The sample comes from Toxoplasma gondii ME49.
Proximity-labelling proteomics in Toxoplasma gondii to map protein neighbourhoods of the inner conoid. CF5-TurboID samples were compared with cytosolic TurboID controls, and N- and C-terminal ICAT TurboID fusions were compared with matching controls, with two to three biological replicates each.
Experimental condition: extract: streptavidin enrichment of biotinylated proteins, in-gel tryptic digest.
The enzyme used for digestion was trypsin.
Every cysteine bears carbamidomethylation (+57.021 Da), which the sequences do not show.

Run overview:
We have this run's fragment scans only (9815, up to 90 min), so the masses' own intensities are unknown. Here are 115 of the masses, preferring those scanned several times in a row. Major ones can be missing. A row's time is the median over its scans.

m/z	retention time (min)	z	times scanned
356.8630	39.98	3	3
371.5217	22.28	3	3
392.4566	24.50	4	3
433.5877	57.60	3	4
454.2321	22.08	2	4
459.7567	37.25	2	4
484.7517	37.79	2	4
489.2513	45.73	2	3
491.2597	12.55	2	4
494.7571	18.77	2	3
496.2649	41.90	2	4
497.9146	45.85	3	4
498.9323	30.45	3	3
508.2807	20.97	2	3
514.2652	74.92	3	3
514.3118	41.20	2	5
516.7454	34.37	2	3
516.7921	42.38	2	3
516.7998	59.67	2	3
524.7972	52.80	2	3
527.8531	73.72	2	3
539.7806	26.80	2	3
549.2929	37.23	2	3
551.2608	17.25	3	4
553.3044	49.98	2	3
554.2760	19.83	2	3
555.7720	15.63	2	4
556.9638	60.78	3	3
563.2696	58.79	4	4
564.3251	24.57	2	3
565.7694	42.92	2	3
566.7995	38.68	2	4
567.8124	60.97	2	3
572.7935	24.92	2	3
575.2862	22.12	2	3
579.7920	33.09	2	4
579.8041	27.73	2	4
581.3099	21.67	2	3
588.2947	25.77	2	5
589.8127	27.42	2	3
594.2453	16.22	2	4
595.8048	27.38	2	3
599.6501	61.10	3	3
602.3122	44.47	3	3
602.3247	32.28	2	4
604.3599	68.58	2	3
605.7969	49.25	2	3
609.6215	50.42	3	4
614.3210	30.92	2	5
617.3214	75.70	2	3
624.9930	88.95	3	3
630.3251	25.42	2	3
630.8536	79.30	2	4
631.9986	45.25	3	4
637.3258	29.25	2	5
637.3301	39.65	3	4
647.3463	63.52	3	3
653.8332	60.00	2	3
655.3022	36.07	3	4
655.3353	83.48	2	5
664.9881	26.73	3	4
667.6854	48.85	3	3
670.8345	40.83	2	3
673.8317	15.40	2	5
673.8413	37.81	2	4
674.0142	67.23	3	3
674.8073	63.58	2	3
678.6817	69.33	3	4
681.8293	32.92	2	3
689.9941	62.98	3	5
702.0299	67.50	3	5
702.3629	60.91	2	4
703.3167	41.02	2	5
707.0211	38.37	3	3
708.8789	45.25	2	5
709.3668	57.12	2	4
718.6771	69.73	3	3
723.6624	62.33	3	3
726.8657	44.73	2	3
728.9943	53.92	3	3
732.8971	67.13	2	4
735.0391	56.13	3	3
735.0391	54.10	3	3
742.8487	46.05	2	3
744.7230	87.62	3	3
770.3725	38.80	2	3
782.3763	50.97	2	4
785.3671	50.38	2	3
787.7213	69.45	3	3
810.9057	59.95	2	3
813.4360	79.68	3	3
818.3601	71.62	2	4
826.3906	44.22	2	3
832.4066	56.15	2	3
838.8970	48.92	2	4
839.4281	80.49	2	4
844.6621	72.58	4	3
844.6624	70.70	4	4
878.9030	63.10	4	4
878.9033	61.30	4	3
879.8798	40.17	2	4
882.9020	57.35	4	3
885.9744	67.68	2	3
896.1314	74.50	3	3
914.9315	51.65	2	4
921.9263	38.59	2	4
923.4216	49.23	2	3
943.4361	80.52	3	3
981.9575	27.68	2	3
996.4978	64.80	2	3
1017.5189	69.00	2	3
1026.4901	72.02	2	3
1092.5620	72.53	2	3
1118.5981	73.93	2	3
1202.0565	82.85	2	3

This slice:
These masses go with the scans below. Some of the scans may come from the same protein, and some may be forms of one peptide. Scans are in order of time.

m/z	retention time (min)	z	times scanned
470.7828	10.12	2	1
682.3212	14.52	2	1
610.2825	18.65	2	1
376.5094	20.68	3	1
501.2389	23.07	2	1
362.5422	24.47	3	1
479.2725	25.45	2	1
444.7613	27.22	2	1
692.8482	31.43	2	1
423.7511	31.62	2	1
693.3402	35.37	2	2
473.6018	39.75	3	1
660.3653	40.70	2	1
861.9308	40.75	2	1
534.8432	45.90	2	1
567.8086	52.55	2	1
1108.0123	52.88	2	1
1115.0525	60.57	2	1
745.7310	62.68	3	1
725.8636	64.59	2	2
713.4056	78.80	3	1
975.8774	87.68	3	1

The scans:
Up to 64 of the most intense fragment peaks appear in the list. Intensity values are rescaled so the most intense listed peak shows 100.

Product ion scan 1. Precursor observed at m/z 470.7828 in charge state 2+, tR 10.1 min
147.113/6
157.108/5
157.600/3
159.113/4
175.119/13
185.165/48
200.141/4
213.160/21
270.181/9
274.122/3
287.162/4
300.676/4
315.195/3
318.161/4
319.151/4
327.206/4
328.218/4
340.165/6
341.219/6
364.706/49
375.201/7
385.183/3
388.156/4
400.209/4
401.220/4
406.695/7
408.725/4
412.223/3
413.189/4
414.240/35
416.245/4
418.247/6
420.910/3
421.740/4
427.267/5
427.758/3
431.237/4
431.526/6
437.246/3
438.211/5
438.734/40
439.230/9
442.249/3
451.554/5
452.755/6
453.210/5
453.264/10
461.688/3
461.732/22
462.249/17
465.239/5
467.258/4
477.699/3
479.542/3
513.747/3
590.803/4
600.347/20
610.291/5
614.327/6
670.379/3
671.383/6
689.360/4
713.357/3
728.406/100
Assignment: LVGAKPAER - 99%
Peak assignments: 175.119 is y1 +R, 375.201 is y3 +AE, 600.347 is y5 +KP, 300.676 is y5++, 671.383 is y6 +A, 728.406 is y7 +G, 364.706 is y7++, 414.240 is y8++ +V, 213.160 is b2 +LV, 270.181 is b3 +G, 341.219 is b4 +A, 157.108 is y1-H2O, 185.165 is a2, 200.141 is int(AK)

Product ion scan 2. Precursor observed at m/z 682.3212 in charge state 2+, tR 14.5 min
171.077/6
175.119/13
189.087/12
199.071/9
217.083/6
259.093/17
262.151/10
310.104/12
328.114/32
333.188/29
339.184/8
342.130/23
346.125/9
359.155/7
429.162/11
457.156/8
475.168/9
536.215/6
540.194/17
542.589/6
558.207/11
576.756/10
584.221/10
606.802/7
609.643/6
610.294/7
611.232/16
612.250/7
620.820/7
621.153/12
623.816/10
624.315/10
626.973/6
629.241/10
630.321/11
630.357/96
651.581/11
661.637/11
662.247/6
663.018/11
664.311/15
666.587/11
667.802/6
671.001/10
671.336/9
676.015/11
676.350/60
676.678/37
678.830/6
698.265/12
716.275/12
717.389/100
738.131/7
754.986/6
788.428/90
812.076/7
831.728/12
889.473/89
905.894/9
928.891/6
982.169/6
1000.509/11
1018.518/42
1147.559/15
Assignment: ESEETASPTVASR - 99%
Peak assignments: 175.119 is y1 +R, 262.151 is y2 +S, 333.188 is y3 +A, 630.357 is y6 +PTV, 717.389 is y7 +S, 788.428 is y8 +A, 889.473 is y9 +T, 1018.518 is y10 +E, 1147.559 is y11 +E, 217.083 is b2 +ES, 346.125 is b3 +E, 475.168 is b4 +E, 1000.509 is y10-H2O, 199.071 is b2-H2O, 328.114 is b3-H2O, 457.156 is b4-H2O, 558.207 is b5-H2O, 629.241 is b6-H2O, 716.275 is b7-H2O, 189.087 is a2, 259.093 is int(EE)

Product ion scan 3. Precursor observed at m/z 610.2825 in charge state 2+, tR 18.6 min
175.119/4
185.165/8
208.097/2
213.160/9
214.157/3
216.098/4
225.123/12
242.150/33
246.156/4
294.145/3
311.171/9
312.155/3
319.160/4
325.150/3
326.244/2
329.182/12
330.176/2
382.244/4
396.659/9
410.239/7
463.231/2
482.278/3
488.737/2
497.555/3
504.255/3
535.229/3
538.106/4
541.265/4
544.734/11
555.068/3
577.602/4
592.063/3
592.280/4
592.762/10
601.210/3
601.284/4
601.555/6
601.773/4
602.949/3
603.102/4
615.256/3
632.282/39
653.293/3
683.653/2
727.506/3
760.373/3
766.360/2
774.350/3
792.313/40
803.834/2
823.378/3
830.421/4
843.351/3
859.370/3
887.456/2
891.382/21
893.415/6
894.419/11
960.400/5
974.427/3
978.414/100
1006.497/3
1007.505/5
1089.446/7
Assignment: LQSVCPCEAR - 99%
Peak assignments: 175.119 is y1 +R, 246.156 is y2 +A, 535.229 is y4 +CE, 632.282 is y5 +P, 792.313 is y6 +C, 396.659 is y6++, 891.382 is y7 +V, 978.414 is y8 +S, 242.150 is b2 +LQ, 329.182 is b3 +S, 615.256 is y5-NH3, 960.400 is y8-H2O, 1089.446 is y9-NH3, 544.734 is y9-H2O++, 225.123 is b2-NH3, 311.171 is b3-H2O, 312.155 is b3-NH3, 410.239 is b4-H2O, 214.157 is a2, 601.773 is p-NH3++, 216.098 is int(QS)

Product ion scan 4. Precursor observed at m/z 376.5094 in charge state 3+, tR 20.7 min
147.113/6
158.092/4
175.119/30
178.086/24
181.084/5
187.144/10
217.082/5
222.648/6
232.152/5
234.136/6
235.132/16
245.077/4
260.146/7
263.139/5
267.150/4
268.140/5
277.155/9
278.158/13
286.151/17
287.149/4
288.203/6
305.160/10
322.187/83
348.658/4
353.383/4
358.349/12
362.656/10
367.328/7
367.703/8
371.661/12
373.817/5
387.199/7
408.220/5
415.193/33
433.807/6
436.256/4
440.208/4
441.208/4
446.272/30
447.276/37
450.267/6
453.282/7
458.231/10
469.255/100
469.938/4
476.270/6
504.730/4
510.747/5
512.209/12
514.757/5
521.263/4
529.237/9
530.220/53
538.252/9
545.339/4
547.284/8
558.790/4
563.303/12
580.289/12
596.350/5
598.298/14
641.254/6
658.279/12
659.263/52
Assignment: REEDGHQEK - 25%
Peak assignments: 147.113 is y1 +K, 598.298 is y5, 286.151 is b2 +RE, 415.193 is b3 +E, 530.220 is b4 +D, 362.656 is b6++ +GH, 580.289 is y5-H2O, 268.140 is b2-H2O, 512.209 is b4-H2O, 387.199 is a3

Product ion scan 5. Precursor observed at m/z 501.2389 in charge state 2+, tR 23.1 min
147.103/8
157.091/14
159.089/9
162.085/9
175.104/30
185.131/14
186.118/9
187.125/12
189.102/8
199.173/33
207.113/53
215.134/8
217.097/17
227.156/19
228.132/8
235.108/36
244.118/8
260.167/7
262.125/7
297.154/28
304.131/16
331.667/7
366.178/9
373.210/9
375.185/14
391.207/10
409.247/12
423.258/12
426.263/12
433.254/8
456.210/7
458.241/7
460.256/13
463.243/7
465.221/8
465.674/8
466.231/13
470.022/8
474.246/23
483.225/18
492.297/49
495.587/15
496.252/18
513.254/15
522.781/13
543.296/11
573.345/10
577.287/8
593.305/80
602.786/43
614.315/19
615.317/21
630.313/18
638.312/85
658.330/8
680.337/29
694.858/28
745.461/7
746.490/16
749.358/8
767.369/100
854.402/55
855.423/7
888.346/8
Assignment: FSSSPSFSR - 99%
Peak assignments: 496.252 is y4, 593.305 is y5 +P, 297.154 is y5++, 680.337 is y6 +S, 767.369 is y7 +S, 854.402 is y8 +S, 235.108 is b2 +FS, 391.207 is y3-H2O, 331.667 is y6-H2O++, 749.358 is y7-H2O, 375.185 is y7-H2O++, 217.097 is b2-H2O, 304.131 is b3-H2O, 207.113 is a2

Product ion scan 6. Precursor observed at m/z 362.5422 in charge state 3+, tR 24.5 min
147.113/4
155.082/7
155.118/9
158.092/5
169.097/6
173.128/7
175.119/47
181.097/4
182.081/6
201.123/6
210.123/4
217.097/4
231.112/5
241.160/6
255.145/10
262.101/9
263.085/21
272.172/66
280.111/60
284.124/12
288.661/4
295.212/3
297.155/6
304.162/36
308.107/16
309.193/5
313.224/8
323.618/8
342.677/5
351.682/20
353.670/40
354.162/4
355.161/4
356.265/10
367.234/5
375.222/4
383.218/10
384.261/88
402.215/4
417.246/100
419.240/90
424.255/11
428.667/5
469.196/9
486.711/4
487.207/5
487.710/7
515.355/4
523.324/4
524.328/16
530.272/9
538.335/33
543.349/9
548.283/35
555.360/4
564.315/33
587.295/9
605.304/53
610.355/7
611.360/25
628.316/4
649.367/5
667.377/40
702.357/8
Assignment: KLAAPGEFPR - 99%
Peak assignments: 175.119 is y1 +R, 272.172 is y2 +P, 419.240 is y3 +F, 210.123 is y3++, 548.283 is y4 +E, 605.304 is y5 +G, 702.357 is y6 +P, 351.682 is y6++, 313.224 is b3 +KLA, 384.261 is b4 +A, 241.160 is b5++ +P, 538.335 is b6 +G, 667.377 is b7 +E, 158.092 is y1-NH3, 255.145 is y2-NH3, 402.215 is y3-NH3, 530.272 is y4-H2O, 587.295 is y5-H2O, 342.677 is y6-H2O++, 295.212 is b3-H2O, 367.234 is b4-NH3, 649.367 is b7-H2O, 356.265 is a4, 155.082 is int(PG), 169.097 is int(AP), 284.124 is int(PGE), 297.155 is int(AAPG), 355.161 is int(APGE)

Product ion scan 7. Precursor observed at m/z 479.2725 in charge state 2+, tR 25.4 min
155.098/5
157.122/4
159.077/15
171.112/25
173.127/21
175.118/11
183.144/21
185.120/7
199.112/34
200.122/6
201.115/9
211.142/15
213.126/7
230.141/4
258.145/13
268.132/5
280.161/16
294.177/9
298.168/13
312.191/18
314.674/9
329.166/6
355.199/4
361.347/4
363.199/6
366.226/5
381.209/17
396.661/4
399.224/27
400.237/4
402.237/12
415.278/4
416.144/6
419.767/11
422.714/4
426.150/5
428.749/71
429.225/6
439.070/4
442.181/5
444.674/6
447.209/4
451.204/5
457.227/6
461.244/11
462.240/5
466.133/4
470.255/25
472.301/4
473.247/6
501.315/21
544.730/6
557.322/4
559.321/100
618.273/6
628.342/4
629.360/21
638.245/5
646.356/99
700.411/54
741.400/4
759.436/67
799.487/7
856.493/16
Assignment: TPLSPSLSR - 99%
Peak assignments: 175.118 is y1 +R, 559.321 is y5, 280.161 is y5++, 646.356 is y6 +S, 759.436 is y7 +L, 856.493 is y8 +P, 428.749 is y8++, 199.112 is b2 +TP, 312.191 is b3 +L, 399.224 is b4 +S, 628.342 is y6-H2O, 314.674 is y6-H2O++, 294.177 is b3-H2O, 381.209 is b4-H2O, 171.112 is a2

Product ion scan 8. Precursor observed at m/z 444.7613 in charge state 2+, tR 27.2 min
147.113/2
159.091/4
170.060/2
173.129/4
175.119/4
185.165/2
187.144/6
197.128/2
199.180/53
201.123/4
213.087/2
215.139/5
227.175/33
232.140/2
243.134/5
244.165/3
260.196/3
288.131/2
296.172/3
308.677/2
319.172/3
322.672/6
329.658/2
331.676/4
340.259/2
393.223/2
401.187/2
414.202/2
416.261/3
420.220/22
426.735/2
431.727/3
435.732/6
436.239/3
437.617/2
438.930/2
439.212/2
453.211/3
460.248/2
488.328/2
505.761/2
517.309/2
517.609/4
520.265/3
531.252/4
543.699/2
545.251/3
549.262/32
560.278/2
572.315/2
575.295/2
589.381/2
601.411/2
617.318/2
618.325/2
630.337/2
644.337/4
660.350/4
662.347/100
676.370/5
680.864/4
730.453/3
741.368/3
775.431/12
Assignment: LLLETSGR - 99%
Peak assignments: 175.119 is y1 +R, 232.140 is y2 +G, 319.172 is y3 +S, 420.220 is y4 +T, 549.262 is y5 +E, 662.347 is y6 +L, 331.676 is y6++, 775.431 is y7 +L, 227.175 is b2 +LL, 340.259 is b3 +L, 531.252 is y5-H2O, 644.337 is y6-H2O, 322.672 is y6-H2O++, 199.180 is a2, 215.139 is int(LE-CO), 243.134 is int(LE)

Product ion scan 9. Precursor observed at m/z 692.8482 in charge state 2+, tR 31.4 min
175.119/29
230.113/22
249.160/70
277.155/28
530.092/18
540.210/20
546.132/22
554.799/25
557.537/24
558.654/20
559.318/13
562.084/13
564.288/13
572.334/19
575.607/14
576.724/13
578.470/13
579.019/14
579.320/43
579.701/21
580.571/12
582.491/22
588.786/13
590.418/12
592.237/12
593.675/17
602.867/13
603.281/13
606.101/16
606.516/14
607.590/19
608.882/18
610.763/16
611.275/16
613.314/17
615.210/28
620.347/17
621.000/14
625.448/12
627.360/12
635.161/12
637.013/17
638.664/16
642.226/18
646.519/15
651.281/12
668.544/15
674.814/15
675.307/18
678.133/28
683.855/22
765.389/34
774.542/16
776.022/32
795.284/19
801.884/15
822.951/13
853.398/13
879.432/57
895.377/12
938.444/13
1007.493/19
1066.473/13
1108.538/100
Assignment: YITQNGEYQLR - 99%
Peak assignments: 175.119 is y1 +R, 579.320 is y4 +YQL, 765.389 is y6 +GE, 879.432 is y7 +N, 1007.493 is y8 +Q, 1108.538 is y9 +T, 277.155 is b2 +YI, 603.281 is b5-NH3, 249.160 is a2

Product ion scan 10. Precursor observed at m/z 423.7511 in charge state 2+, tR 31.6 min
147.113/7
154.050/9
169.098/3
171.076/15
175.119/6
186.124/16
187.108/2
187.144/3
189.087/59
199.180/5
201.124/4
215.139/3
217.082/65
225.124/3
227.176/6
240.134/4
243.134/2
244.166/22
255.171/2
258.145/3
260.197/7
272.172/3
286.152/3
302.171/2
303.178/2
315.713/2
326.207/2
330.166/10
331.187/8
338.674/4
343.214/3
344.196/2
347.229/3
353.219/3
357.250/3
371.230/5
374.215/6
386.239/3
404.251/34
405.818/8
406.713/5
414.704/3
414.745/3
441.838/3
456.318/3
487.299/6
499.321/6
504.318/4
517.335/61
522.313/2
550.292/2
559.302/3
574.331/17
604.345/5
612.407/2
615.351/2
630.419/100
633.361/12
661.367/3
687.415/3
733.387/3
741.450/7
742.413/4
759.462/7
Assignment: SEILGSLK - 99%
Peak assignments: 147.113 is y1 +K, 260.197 is y2 +L, 347.229 is y3 +S, 404.251 is y4 +G, 517.335 is y5 +L, 630.419 is y6 +I, 315.713 is y6++, 759.462 is y7 +E, 217.082 is b2 +SE, 330.166 is b3 +I, 386.239 is y4-H2O, 499.321 is y5-H2O, 612.407 is y6-H2O, 741.450 is y7-H2O, 371.230 is y7-H2O++, 189.087 is a2, 302.171 is a3, 414.745 is p-H2O++, 199.180 is int(IL-CO), 201.124 is int(SL), 215.139 is int(EI-CO), 225.124 is int(EI-H2O), 227.176 is int(IL), 240.134 is int(LGS-H2O), 243.134 is int(EI), 258.145 is int(LGS)

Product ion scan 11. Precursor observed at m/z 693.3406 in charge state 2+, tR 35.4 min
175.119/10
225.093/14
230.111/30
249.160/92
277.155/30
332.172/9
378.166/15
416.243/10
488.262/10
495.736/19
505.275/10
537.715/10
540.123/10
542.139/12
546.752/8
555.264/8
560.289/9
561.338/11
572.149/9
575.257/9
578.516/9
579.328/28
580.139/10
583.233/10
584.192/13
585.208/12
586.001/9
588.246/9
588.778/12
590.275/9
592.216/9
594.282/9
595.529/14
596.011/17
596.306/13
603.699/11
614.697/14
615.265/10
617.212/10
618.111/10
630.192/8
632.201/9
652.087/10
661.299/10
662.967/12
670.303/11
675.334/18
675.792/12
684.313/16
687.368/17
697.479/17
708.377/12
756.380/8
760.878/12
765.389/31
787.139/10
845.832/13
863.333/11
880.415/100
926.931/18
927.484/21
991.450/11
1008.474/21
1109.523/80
Relative to scan 9, this peptide measures about 0.98 Da heavier. Recurring here: that scan's b2, y1, y4 and y6. Shifted by that mass: scan 9's y7 to 880.415, y8 to 1008.474, y9 to 1109.523.
Assignment: YITQN(deam)GEYQLR - 99%
Peak assignments: 175.119 is y1 +R, 579.328 is y4 +YQL, 765.389 is y6 +GE, 880.415 is y7 +N(deam), 1008.474 is y8 +Q, 1109.523 is y9 +T, 555.264 is y9++, 277.155 is b2 +YI, 991.450 is y8-NH3, 495.736 is y8-H2O++, 546.752 is y9-NH3++, 249.160 is a2, 230.111 is int(TQ)

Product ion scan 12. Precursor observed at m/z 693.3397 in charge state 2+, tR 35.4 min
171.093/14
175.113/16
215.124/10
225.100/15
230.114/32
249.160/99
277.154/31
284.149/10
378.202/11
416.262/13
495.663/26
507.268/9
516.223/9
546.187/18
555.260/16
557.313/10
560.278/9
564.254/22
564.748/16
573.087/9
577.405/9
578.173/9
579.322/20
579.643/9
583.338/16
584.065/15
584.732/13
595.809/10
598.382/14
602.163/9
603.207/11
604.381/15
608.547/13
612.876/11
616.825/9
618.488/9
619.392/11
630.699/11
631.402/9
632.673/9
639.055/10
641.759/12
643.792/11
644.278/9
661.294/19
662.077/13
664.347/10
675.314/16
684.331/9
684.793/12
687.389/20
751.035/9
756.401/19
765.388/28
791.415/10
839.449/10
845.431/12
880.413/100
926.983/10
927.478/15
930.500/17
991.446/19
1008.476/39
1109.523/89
Same precursor as scan 11 and at about the same time. Shared peaks include scan 11's b2, y4, y6, y7, y8, y9 and y9++.
Assignment: YITQN(deam)GEYQLR - 99%
Peak assignments: 416.262 is y3 +QLR, 579.322 is y4 +Y, 765.388 is y6 +GE, 880.413 is y7 +N(deam), 1008.476 is y8 +Q, 1109.523 is y9 +T, 555.260 is y9++, 277.154 is b2 +YI, 378.202 is b3 +T, 991.446 is y8-NH3, 249.160 is a2, 684.331 is p-H2O++, 230.114 is int(TQ)

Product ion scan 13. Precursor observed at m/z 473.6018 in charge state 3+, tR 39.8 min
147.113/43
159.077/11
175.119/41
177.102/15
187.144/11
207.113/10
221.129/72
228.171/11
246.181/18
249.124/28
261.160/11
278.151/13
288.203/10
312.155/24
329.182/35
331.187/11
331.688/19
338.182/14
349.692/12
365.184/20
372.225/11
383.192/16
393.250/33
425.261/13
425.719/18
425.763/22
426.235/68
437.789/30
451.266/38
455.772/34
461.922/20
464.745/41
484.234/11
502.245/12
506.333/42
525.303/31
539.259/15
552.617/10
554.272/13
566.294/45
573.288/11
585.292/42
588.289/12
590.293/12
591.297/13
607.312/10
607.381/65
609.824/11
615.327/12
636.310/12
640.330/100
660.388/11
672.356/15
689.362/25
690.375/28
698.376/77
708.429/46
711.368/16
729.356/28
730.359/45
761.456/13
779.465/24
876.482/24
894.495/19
Assignment: KEAPVDATTIFVK - 99%
Peak assignments: 147.113 is y1 +K, 246.181 is y2 +V, 393.250 is y3 +F, 506.333 is y4 +I, 607.381 is y5 +T, 708.429 is y6 +T, 779.465 is y7 +A, 894.495 is y8 +D, 329.182 is b3 +KEA, 426.235 is b4 +P, 525.303 is b5 +V, 640.330 is b6 +D, 711.368 is b7 +A, 228.171 is y2-H2O, 761.456 is y7-H2O, 876.482 is y8-H2O, 312.155 is b3-NH3, 383.192 is int(APVD), 585.292 is int(PVDATT)

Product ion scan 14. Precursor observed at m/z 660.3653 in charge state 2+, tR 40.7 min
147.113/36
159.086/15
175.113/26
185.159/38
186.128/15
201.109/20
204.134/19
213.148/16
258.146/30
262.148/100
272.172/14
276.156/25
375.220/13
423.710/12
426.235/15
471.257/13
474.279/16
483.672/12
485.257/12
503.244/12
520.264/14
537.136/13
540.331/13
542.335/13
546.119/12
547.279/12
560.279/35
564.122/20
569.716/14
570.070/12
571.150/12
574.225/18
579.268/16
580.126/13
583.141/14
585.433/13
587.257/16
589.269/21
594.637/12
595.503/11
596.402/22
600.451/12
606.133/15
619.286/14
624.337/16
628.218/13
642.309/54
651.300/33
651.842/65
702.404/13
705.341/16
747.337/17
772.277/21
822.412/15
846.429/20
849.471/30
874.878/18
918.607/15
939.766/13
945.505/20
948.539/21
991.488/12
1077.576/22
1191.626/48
Assignment: KNEVFLDVVEK - 99%
Peak assignments: 147.113 is y1 +K, 276.156 is y2 +E, 375.220 is y3 +V, 702.404 is y6 +LDV, 849.471 is y7 +F, 948.539 is y8 +V, 1077.576 is y9 +E, 1191.626 is y10 +N, 471.257 is b4, 846.429 is b7 +FLD, 945.505 is b8 +V, 258.146 is y2-H2O

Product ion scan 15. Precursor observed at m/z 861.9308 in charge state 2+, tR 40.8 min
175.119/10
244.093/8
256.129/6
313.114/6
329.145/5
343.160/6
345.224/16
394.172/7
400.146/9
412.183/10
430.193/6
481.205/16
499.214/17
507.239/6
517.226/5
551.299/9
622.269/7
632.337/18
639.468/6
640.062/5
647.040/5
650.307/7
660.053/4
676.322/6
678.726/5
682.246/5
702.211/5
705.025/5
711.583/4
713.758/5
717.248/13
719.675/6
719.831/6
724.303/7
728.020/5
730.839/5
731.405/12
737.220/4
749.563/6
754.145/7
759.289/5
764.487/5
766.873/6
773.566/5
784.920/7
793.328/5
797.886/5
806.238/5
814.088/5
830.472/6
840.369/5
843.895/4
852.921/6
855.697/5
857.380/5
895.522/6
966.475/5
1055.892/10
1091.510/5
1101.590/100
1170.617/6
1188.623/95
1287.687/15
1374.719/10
Assignment: SSSSSVSPSSVVSAEGIR - 99%
Peak assignments: 175.119 is y1 +R, 345.224 is y3 +GI, 632.337 is y6 +SAE, 731.405 is y7 +V, 830.472 is y8 +V, 1101.590 is y11 +PSS, 551.299 is y11++, 1188.623 is y12 +S, 1287.687 is y13 +V, 1374.719 is y14 +S, 622.269 is b7, 1170.617 is y12-H2O, 244.093 is b3-H2O, 517.226 is b6-H2O, 852.921 is p-H2O++

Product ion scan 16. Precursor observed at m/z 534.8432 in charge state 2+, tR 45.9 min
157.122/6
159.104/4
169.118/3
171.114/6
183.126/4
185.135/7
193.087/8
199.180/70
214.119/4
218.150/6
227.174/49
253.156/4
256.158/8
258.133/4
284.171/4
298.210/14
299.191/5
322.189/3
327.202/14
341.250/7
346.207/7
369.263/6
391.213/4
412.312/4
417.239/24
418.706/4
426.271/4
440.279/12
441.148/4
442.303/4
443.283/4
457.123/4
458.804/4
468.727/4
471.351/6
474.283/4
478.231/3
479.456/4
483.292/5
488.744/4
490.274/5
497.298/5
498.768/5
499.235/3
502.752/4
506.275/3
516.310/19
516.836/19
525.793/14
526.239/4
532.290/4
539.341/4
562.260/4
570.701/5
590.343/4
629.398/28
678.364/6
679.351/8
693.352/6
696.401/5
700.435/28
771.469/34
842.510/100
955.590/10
Assignment: LLAAALVAQAK - 99%
Peak assignments: 218.150 is y2 +AK, 346.207 is y3 +Q, 417.239 is y4 +A, 516.310 is y5 +V, 629.398 is y6 +L, 700.435 is y7 +A, 771.469 is y8 +A, 842.510 is y9 +A, 955.590 is y10 +L, 227.174 is b2 +LL, 298.210 is b3 +A, 440.279 is b5 +AA, 199.180 is a2, 171.114 is int(VA), 214.119 is int(AAA), 327.202 is int(LAAA)

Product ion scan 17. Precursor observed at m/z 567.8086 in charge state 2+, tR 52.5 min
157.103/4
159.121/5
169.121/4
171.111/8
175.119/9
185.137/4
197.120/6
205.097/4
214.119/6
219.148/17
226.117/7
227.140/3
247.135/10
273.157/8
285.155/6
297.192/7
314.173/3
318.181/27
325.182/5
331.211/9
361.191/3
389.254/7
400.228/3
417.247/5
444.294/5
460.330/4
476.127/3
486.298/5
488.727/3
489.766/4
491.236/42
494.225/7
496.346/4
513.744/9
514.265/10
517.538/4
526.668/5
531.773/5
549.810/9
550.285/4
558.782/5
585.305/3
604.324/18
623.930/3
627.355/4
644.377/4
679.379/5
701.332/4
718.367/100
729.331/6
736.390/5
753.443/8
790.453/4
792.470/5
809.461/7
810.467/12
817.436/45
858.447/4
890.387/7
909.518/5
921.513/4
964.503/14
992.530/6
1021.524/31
Assignment: LGFVNICGVR - 99%
Peak assignments: 175.119 is y1 +R, 331.211 is y3 +GV, 491.236 is y4 +C, 604.324 is y5 +I, 718.367 is y6 +N, 817.436 is y7 +V, 964.503 is y8 +F, 1021.524 is y9 +G, 171.111 is b2 +LG, 318.181 is b3 +F, 417.247 is b4 +V, 644.377 is b6 +NI, 514.265 is b5-NH3, 627.355 is b6-NH3, 389.254 is a4, 205.097 is int(GF), 214.119 is int(VN)

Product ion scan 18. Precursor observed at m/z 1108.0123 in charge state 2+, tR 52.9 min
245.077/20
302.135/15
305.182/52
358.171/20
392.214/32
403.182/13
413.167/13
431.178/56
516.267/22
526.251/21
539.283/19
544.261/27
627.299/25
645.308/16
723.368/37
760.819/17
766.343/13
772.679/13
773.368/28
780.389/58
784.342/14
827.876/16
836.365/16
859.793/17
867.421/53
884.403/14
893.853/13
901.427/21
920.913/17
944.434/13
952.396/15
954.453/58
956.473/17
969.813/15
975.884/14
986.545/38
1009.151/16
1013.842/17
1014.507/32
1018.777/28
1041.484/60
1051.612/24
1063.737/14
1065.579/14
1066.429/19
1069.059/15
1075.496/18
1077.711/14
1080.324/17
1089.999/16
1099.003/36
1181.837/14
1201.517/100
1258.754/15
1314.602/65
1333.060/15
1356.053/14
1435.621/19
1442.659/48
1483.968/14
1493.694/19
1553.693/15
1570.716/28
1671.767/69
Assignment: SVDEITQQLCSSSGPSFSGTK - 99%
Peak assignments: 305.182 is y3 +GTK, 392.214 is y4 +S, 539.283 is y5 +F, 723.368 is y7 +PS, 780.389 is y8 +G, 867.421 is y9 +S, 954.453 is y10 +S, 1041.484 is y11 +S, 1201.517 is y12 +C, 1314.602 is y13 +L, 1442.659 is y14 +Q, 1570.716 is y15 +Q, 1671.767 is y16 +T, 302.135 is b3 +SVD, 431.178 is b4 +E, 544.261 is b5 +I, 645.308 is b6 +T, 773.368 is b7 +Q, 901.427 is b8 +Q, 1014.507 is b9 +L, 1553.693 is y15-NH3, 827.876 is y16-NH3++, 413.167 is b4-H2O, 526.251 is b5-H2O, 627.299 is b6-H2O, 884.403 is b8-NH3, 403.182 is a4, 516.267 is a5, 1099.003 is p-H2O++, 245.077 is int(DE), 358.171 is int(TQQ)

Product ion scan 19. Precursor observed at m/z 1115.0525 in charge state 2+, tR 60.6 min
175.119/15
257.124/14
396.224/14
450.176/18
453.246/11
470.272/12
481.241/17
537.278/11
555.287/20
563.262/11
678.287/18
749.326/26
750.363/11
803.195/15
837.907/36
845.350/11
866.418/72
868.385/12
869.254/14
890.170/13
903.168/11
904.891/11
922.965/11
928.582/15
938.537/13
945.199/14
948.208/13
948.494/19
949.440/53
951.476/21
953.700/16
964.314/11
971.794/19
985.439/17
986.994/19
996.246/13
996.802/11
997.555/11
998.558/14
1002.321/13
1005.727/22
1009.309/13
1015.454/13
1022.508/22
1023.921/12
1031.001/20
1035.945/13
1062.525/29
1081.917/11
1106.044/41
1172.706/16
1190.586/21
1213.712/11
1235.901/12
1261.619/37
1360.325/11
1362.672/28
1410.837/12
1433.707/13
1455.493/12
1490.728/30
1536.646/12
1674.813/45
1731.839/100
Assignment: GQAAGLGPSGATAQISLADICDR - 99%
Peak assignments: 175.119 is y1 +R, 450.176 is y3 +CD, 563.262 is y4 +I, 678.287 is y5 +D, 749.326 is y6 +A, 949.440 is y8 +SL, 1062.525 is y9 +I, 1190.586 is y10 +Q, 1261.619 is y11 +A, 1362.672 is y12 +T, 1433.707 is y13 +A, 1490.728 is y14 +G, 1674.813 is y16 +PS, 837.907 is y16++, 1731.839 is y17 +G, 866.418 is y17++, 922.965 is y18++ +L, 951.476 is y19++ +G, 986.994 is y20++ +A, 1022.508 is y21++ +A, 257.124 is b3 +GQA, 555.287 is b7, 481.241 is b6-NH3, 537.278 is b7-H2O, 1106.044 is p-H2O++

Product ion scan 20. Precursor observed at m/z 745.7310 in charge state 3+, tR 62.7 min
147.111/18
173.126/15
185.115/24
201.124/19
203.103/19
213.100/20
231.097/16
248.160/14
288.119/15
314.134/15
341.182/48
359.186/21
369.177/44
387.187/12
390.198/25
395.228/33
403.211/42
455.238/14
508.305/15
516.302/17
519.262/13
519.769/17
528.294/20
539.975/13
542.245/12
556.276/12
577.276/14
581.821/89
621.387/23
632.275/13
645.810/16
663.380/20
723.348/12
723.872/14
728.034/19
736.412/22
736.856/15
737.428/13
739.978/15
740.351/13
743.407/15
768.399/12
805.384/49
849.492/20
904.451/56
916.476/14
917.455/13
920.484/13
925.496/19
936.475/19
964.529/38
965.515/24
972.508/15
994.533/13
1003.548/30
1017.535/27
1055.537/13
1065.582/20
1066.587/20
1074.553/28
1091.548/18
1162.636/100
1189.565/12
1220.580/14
Assignment: ETGVIDKQTTPTDIDLIFTK - 99%
Peak assignments: 147.111 is y1 +K, 248.160 is y2 +T, 395.228 is y3 +F, 508.305 is y4 +I, 621.387 is y5 +L, 736.412 is y6 +D, 849.492 is y7 +I, 964.529 is y8 +D, 1065.582 is y9 +T, 1162.636 is y10 +P, 581.821 is y10++, 231.097 is b2 +ET, 288.119 is b3 +G, 387.187 is b4 +V, 743.407 is b7 +IDK, 972.508 is b9 +QT, 994.533 is b18++, 916.476 is y16-NH3++, 965.515 is y17-H2O++, 369.177 is b4-H2O, 1055.537 is b10-H2O, 203.103 is a2, 314.134 is int(PTD), 542.245 is int(PTDID), 1066.587 is y9 isotope

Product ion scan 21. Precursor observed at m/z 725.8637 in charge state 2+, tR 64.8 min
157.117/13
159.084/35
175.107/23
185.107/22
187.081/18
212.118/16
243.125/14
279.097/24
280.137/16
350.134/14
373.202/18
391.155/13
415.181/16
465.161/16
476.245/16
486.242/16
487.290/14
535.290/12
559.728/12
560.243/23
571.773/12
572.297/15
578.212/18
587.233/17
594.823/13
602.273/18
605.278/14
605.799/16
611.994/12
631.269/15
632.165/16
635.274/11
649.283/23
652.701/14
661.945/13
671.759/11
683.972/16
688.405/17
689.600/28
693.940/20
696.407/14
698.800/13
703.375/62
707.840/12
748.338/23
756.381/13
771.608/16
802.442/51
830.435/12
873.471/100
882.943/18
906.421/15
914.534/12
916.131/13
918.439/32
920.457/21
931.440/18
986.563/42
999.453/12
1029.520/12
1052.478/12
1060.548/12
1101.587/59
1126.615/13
Assignment: DAYDLAVNLAETR - 99%
Peak assignments: 476.245 is y4, 703.375 is y6 +NL, 802.442 is y7 +V, 873.471 is y8 +A, 986.563 is y9 +L, 1101.587 is y10 +D, 350.134 is b3 +DAY, 465.161 is b4 +D, 649.283 is b6 +LA, 572.297 is y5-NH3, 631.269 is b6-H2O

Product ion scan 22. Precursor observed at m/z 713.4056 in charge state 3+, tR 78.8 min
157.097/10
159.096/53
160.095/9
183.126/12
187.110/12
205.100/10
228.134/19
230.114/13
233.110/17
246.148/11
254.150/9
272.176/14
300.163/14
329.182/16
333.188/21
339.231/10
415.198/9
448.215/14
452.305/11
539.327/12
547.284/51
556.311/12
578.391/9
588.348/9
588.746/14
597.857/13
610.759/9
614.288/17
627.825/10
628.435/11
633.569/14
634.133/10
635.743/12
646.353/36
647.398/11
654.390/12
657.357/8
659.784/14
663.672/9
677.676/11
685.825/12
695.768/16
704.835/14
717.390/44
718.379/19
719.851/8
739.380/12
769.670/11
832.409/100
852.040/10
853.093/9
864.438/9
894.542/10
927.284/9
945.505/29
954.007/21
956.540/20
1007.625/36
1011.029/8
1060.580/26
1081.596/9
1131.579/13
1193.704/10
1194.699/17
Assignment: LNTQVKPLIWIDAVVDTGR - 99%
Peak assignments: 333.188 is y3 +TGR, 448.215 is y4 +D, 547.284 is y5 +V, 646.353 is y6 +V, 717.390 is y7 +A, 832.409 is y8 +D, 945.505 is y9 +I, 1131.579 is y10 +W, 228.134 is b2 +LN, 329.182 is b3 +T, 556.311 is b5 +QV, 894.542 is b8 +KPL, 1007.625 is b9 +I, 1193.704 is b10 +W, 588.348 is b10-H2O++, 415.198 is int(WID)

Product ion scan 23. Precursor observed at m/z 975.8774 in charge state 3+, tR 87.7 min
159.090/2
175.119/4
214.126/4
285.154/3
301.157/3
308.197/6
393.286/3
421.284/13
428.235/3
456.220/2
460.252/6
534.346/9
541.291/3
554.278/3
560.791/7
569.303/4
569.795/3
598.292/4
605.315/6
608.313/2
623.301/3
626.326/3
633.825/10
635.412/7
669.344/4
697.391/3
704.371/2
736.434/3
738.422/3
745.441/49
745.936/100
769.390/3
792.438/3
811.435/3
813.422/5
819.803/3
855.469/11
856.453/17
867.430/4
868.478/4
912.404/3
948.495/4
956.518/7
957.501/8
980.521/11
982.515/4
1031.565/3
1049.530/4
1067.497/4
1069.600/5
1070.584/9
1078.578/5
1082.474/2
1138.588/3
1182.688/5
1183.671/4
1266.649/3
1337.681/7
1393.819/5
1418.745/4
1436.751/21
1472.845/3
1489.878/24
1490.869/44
Assignment: AAAAGGGLGPSGISAAGAVPPLLLTPALNGVER - 99%
Peak assignments: 175.119 is y1 +R, 460.252 is y4 +GVE, 855.469 is y8, 428.235 is y8++, 956.518 is y9 +T, 1069.600 is y10 +L, 1182.688 is y11 +L, 1489.878 is y14 +PPL, 745.441 is y14++, 285.154 is b4, 456.220 is b7 +GGG, 569.303 is b8 +L, 626.326 is b9 +G, 867.430 is b12 +PSG, 980.521 is b13 +I, 1138.588 is b15 +SA, 1266.649 is b17 +AG, 1337.681 is b18 +A, 1436.751 is b19 +V, 1472.845 is y14-NH3, 736.434 is y14-H2O++, 608.313 is b9-H2O, 1049.530 is b14-H2O, 1418.745 is b19-H2O, 308.197 is int(PPL), 421.284 is int(PPLL), 635.412 is int(PPLLLT)

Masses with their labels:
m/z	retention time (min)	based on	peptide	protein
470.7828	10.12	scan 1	LVGAKPAER	RNA recognition motif-containing protein (S8GI49)
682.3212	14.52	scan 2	ESEETASPTVASR	RNA recognition motif-containing protein (S8GI49)
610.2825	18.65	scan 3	LQSVCPCEAR	RNA recognition motif-containing protein (S8GI49)
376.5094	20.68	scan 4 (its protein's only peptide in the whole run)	REEDGHQEK (only a guess)	SRS33 (S8F1J4), if the peptide is right (rests on one peptide)
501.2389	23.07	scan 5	FSSSPSFSR	RNA recognition motif-containing protein (S8GI49)
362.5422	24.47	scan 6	KLAAPGEFPR	RNA recognition motif-containing protein (S8GI49)
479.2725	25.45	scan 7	TPLSPSLSR	RNA recognition motif-containing protein (S8GI49)
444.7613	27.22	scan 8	LLLETSGR	Mu1 adaptin (A0A125YND4)
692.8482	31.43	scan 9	YITQNGEYQLR	Mu1 adaptin (A0A125YND4)
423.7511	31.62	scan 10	SEILGSLK	Mu1 adaptin (A0A125YND4)
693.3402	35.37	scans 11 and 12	YITQN(deam)GEYQLR	Mu1 adaptin (A0A125YND4)
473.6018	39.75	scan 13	KEAPVDATTIFVK	RNA recognition motif-containing protein (S8GI49)
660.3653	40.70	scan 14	KNEVFLDVVEK	Mu1 adaptin (A0A125YND4)
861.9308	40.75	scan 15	SSSSSVSPSSVVSAEGIR	RNA recognition motif-containing protein (S8GI49)
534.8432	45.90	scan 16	LLAAALVAQAK	RNA recognition motif-containing protein (S8GI49)
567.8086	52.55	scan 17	LGFVNICGVR	RNA recognition motif-containing protein (S8GI49)
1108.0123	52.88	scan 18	SVDEITQQLCSSSGPSFSGTK	P25-alpha family protein (A0A125YYS6)
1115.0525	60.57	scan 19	GQAAGLGPSGATAQISLADICDR	P25-alpha family protein (A0A125YYS6)
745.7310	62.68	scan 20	ETGVIDKQTTPTDIDLIFTK	P25-alpha family protein (A0A125YYS6)
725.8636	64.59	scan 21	DAYDLAVNLAETR	RNA recognition motif-containing protein (S8GI49)
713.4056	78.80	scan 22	LNTQVKPLIWIDAVVDTGR	Mu1 adaptin (A0A125YND4)
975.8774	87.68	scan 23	AAAAGGGLGPSGISAAGAVPPLLLTPALNGVER	RNA recognition motif-containing protein (S8GI49)

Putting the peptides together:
- Scans 1, 2, 3, 5, 6, 7, 13, 15, 16, 17, 21 and 23: 12 peptides of RNA recognition motif-containing protein (TGME49_292200, S8GI49). These scans cover residues 204-221, 663-675, 694-704, 733-742, 852-864, 1045-1087, 1221-1229, 1235-1243, 1727-1736, 1839-1851 and 1939-1947 of its 2071 residues.
- Scans 8, 9, 10, 11, 12, 14 and 22: 5 peptides of Mu1 adaptin (TGME49_289770, A0A125YND4). These scans cover residues 170-180, 194-201, 220-227, 273-291 and 418-428 of its 430 residues.
- Scans 18, 19 and 20: 3 peptides of P25-alpha family protein (TGME49_229930, A0A125YYS6). These scans cover residues 28-47, 75-95 and 126-148 of its 163 residues.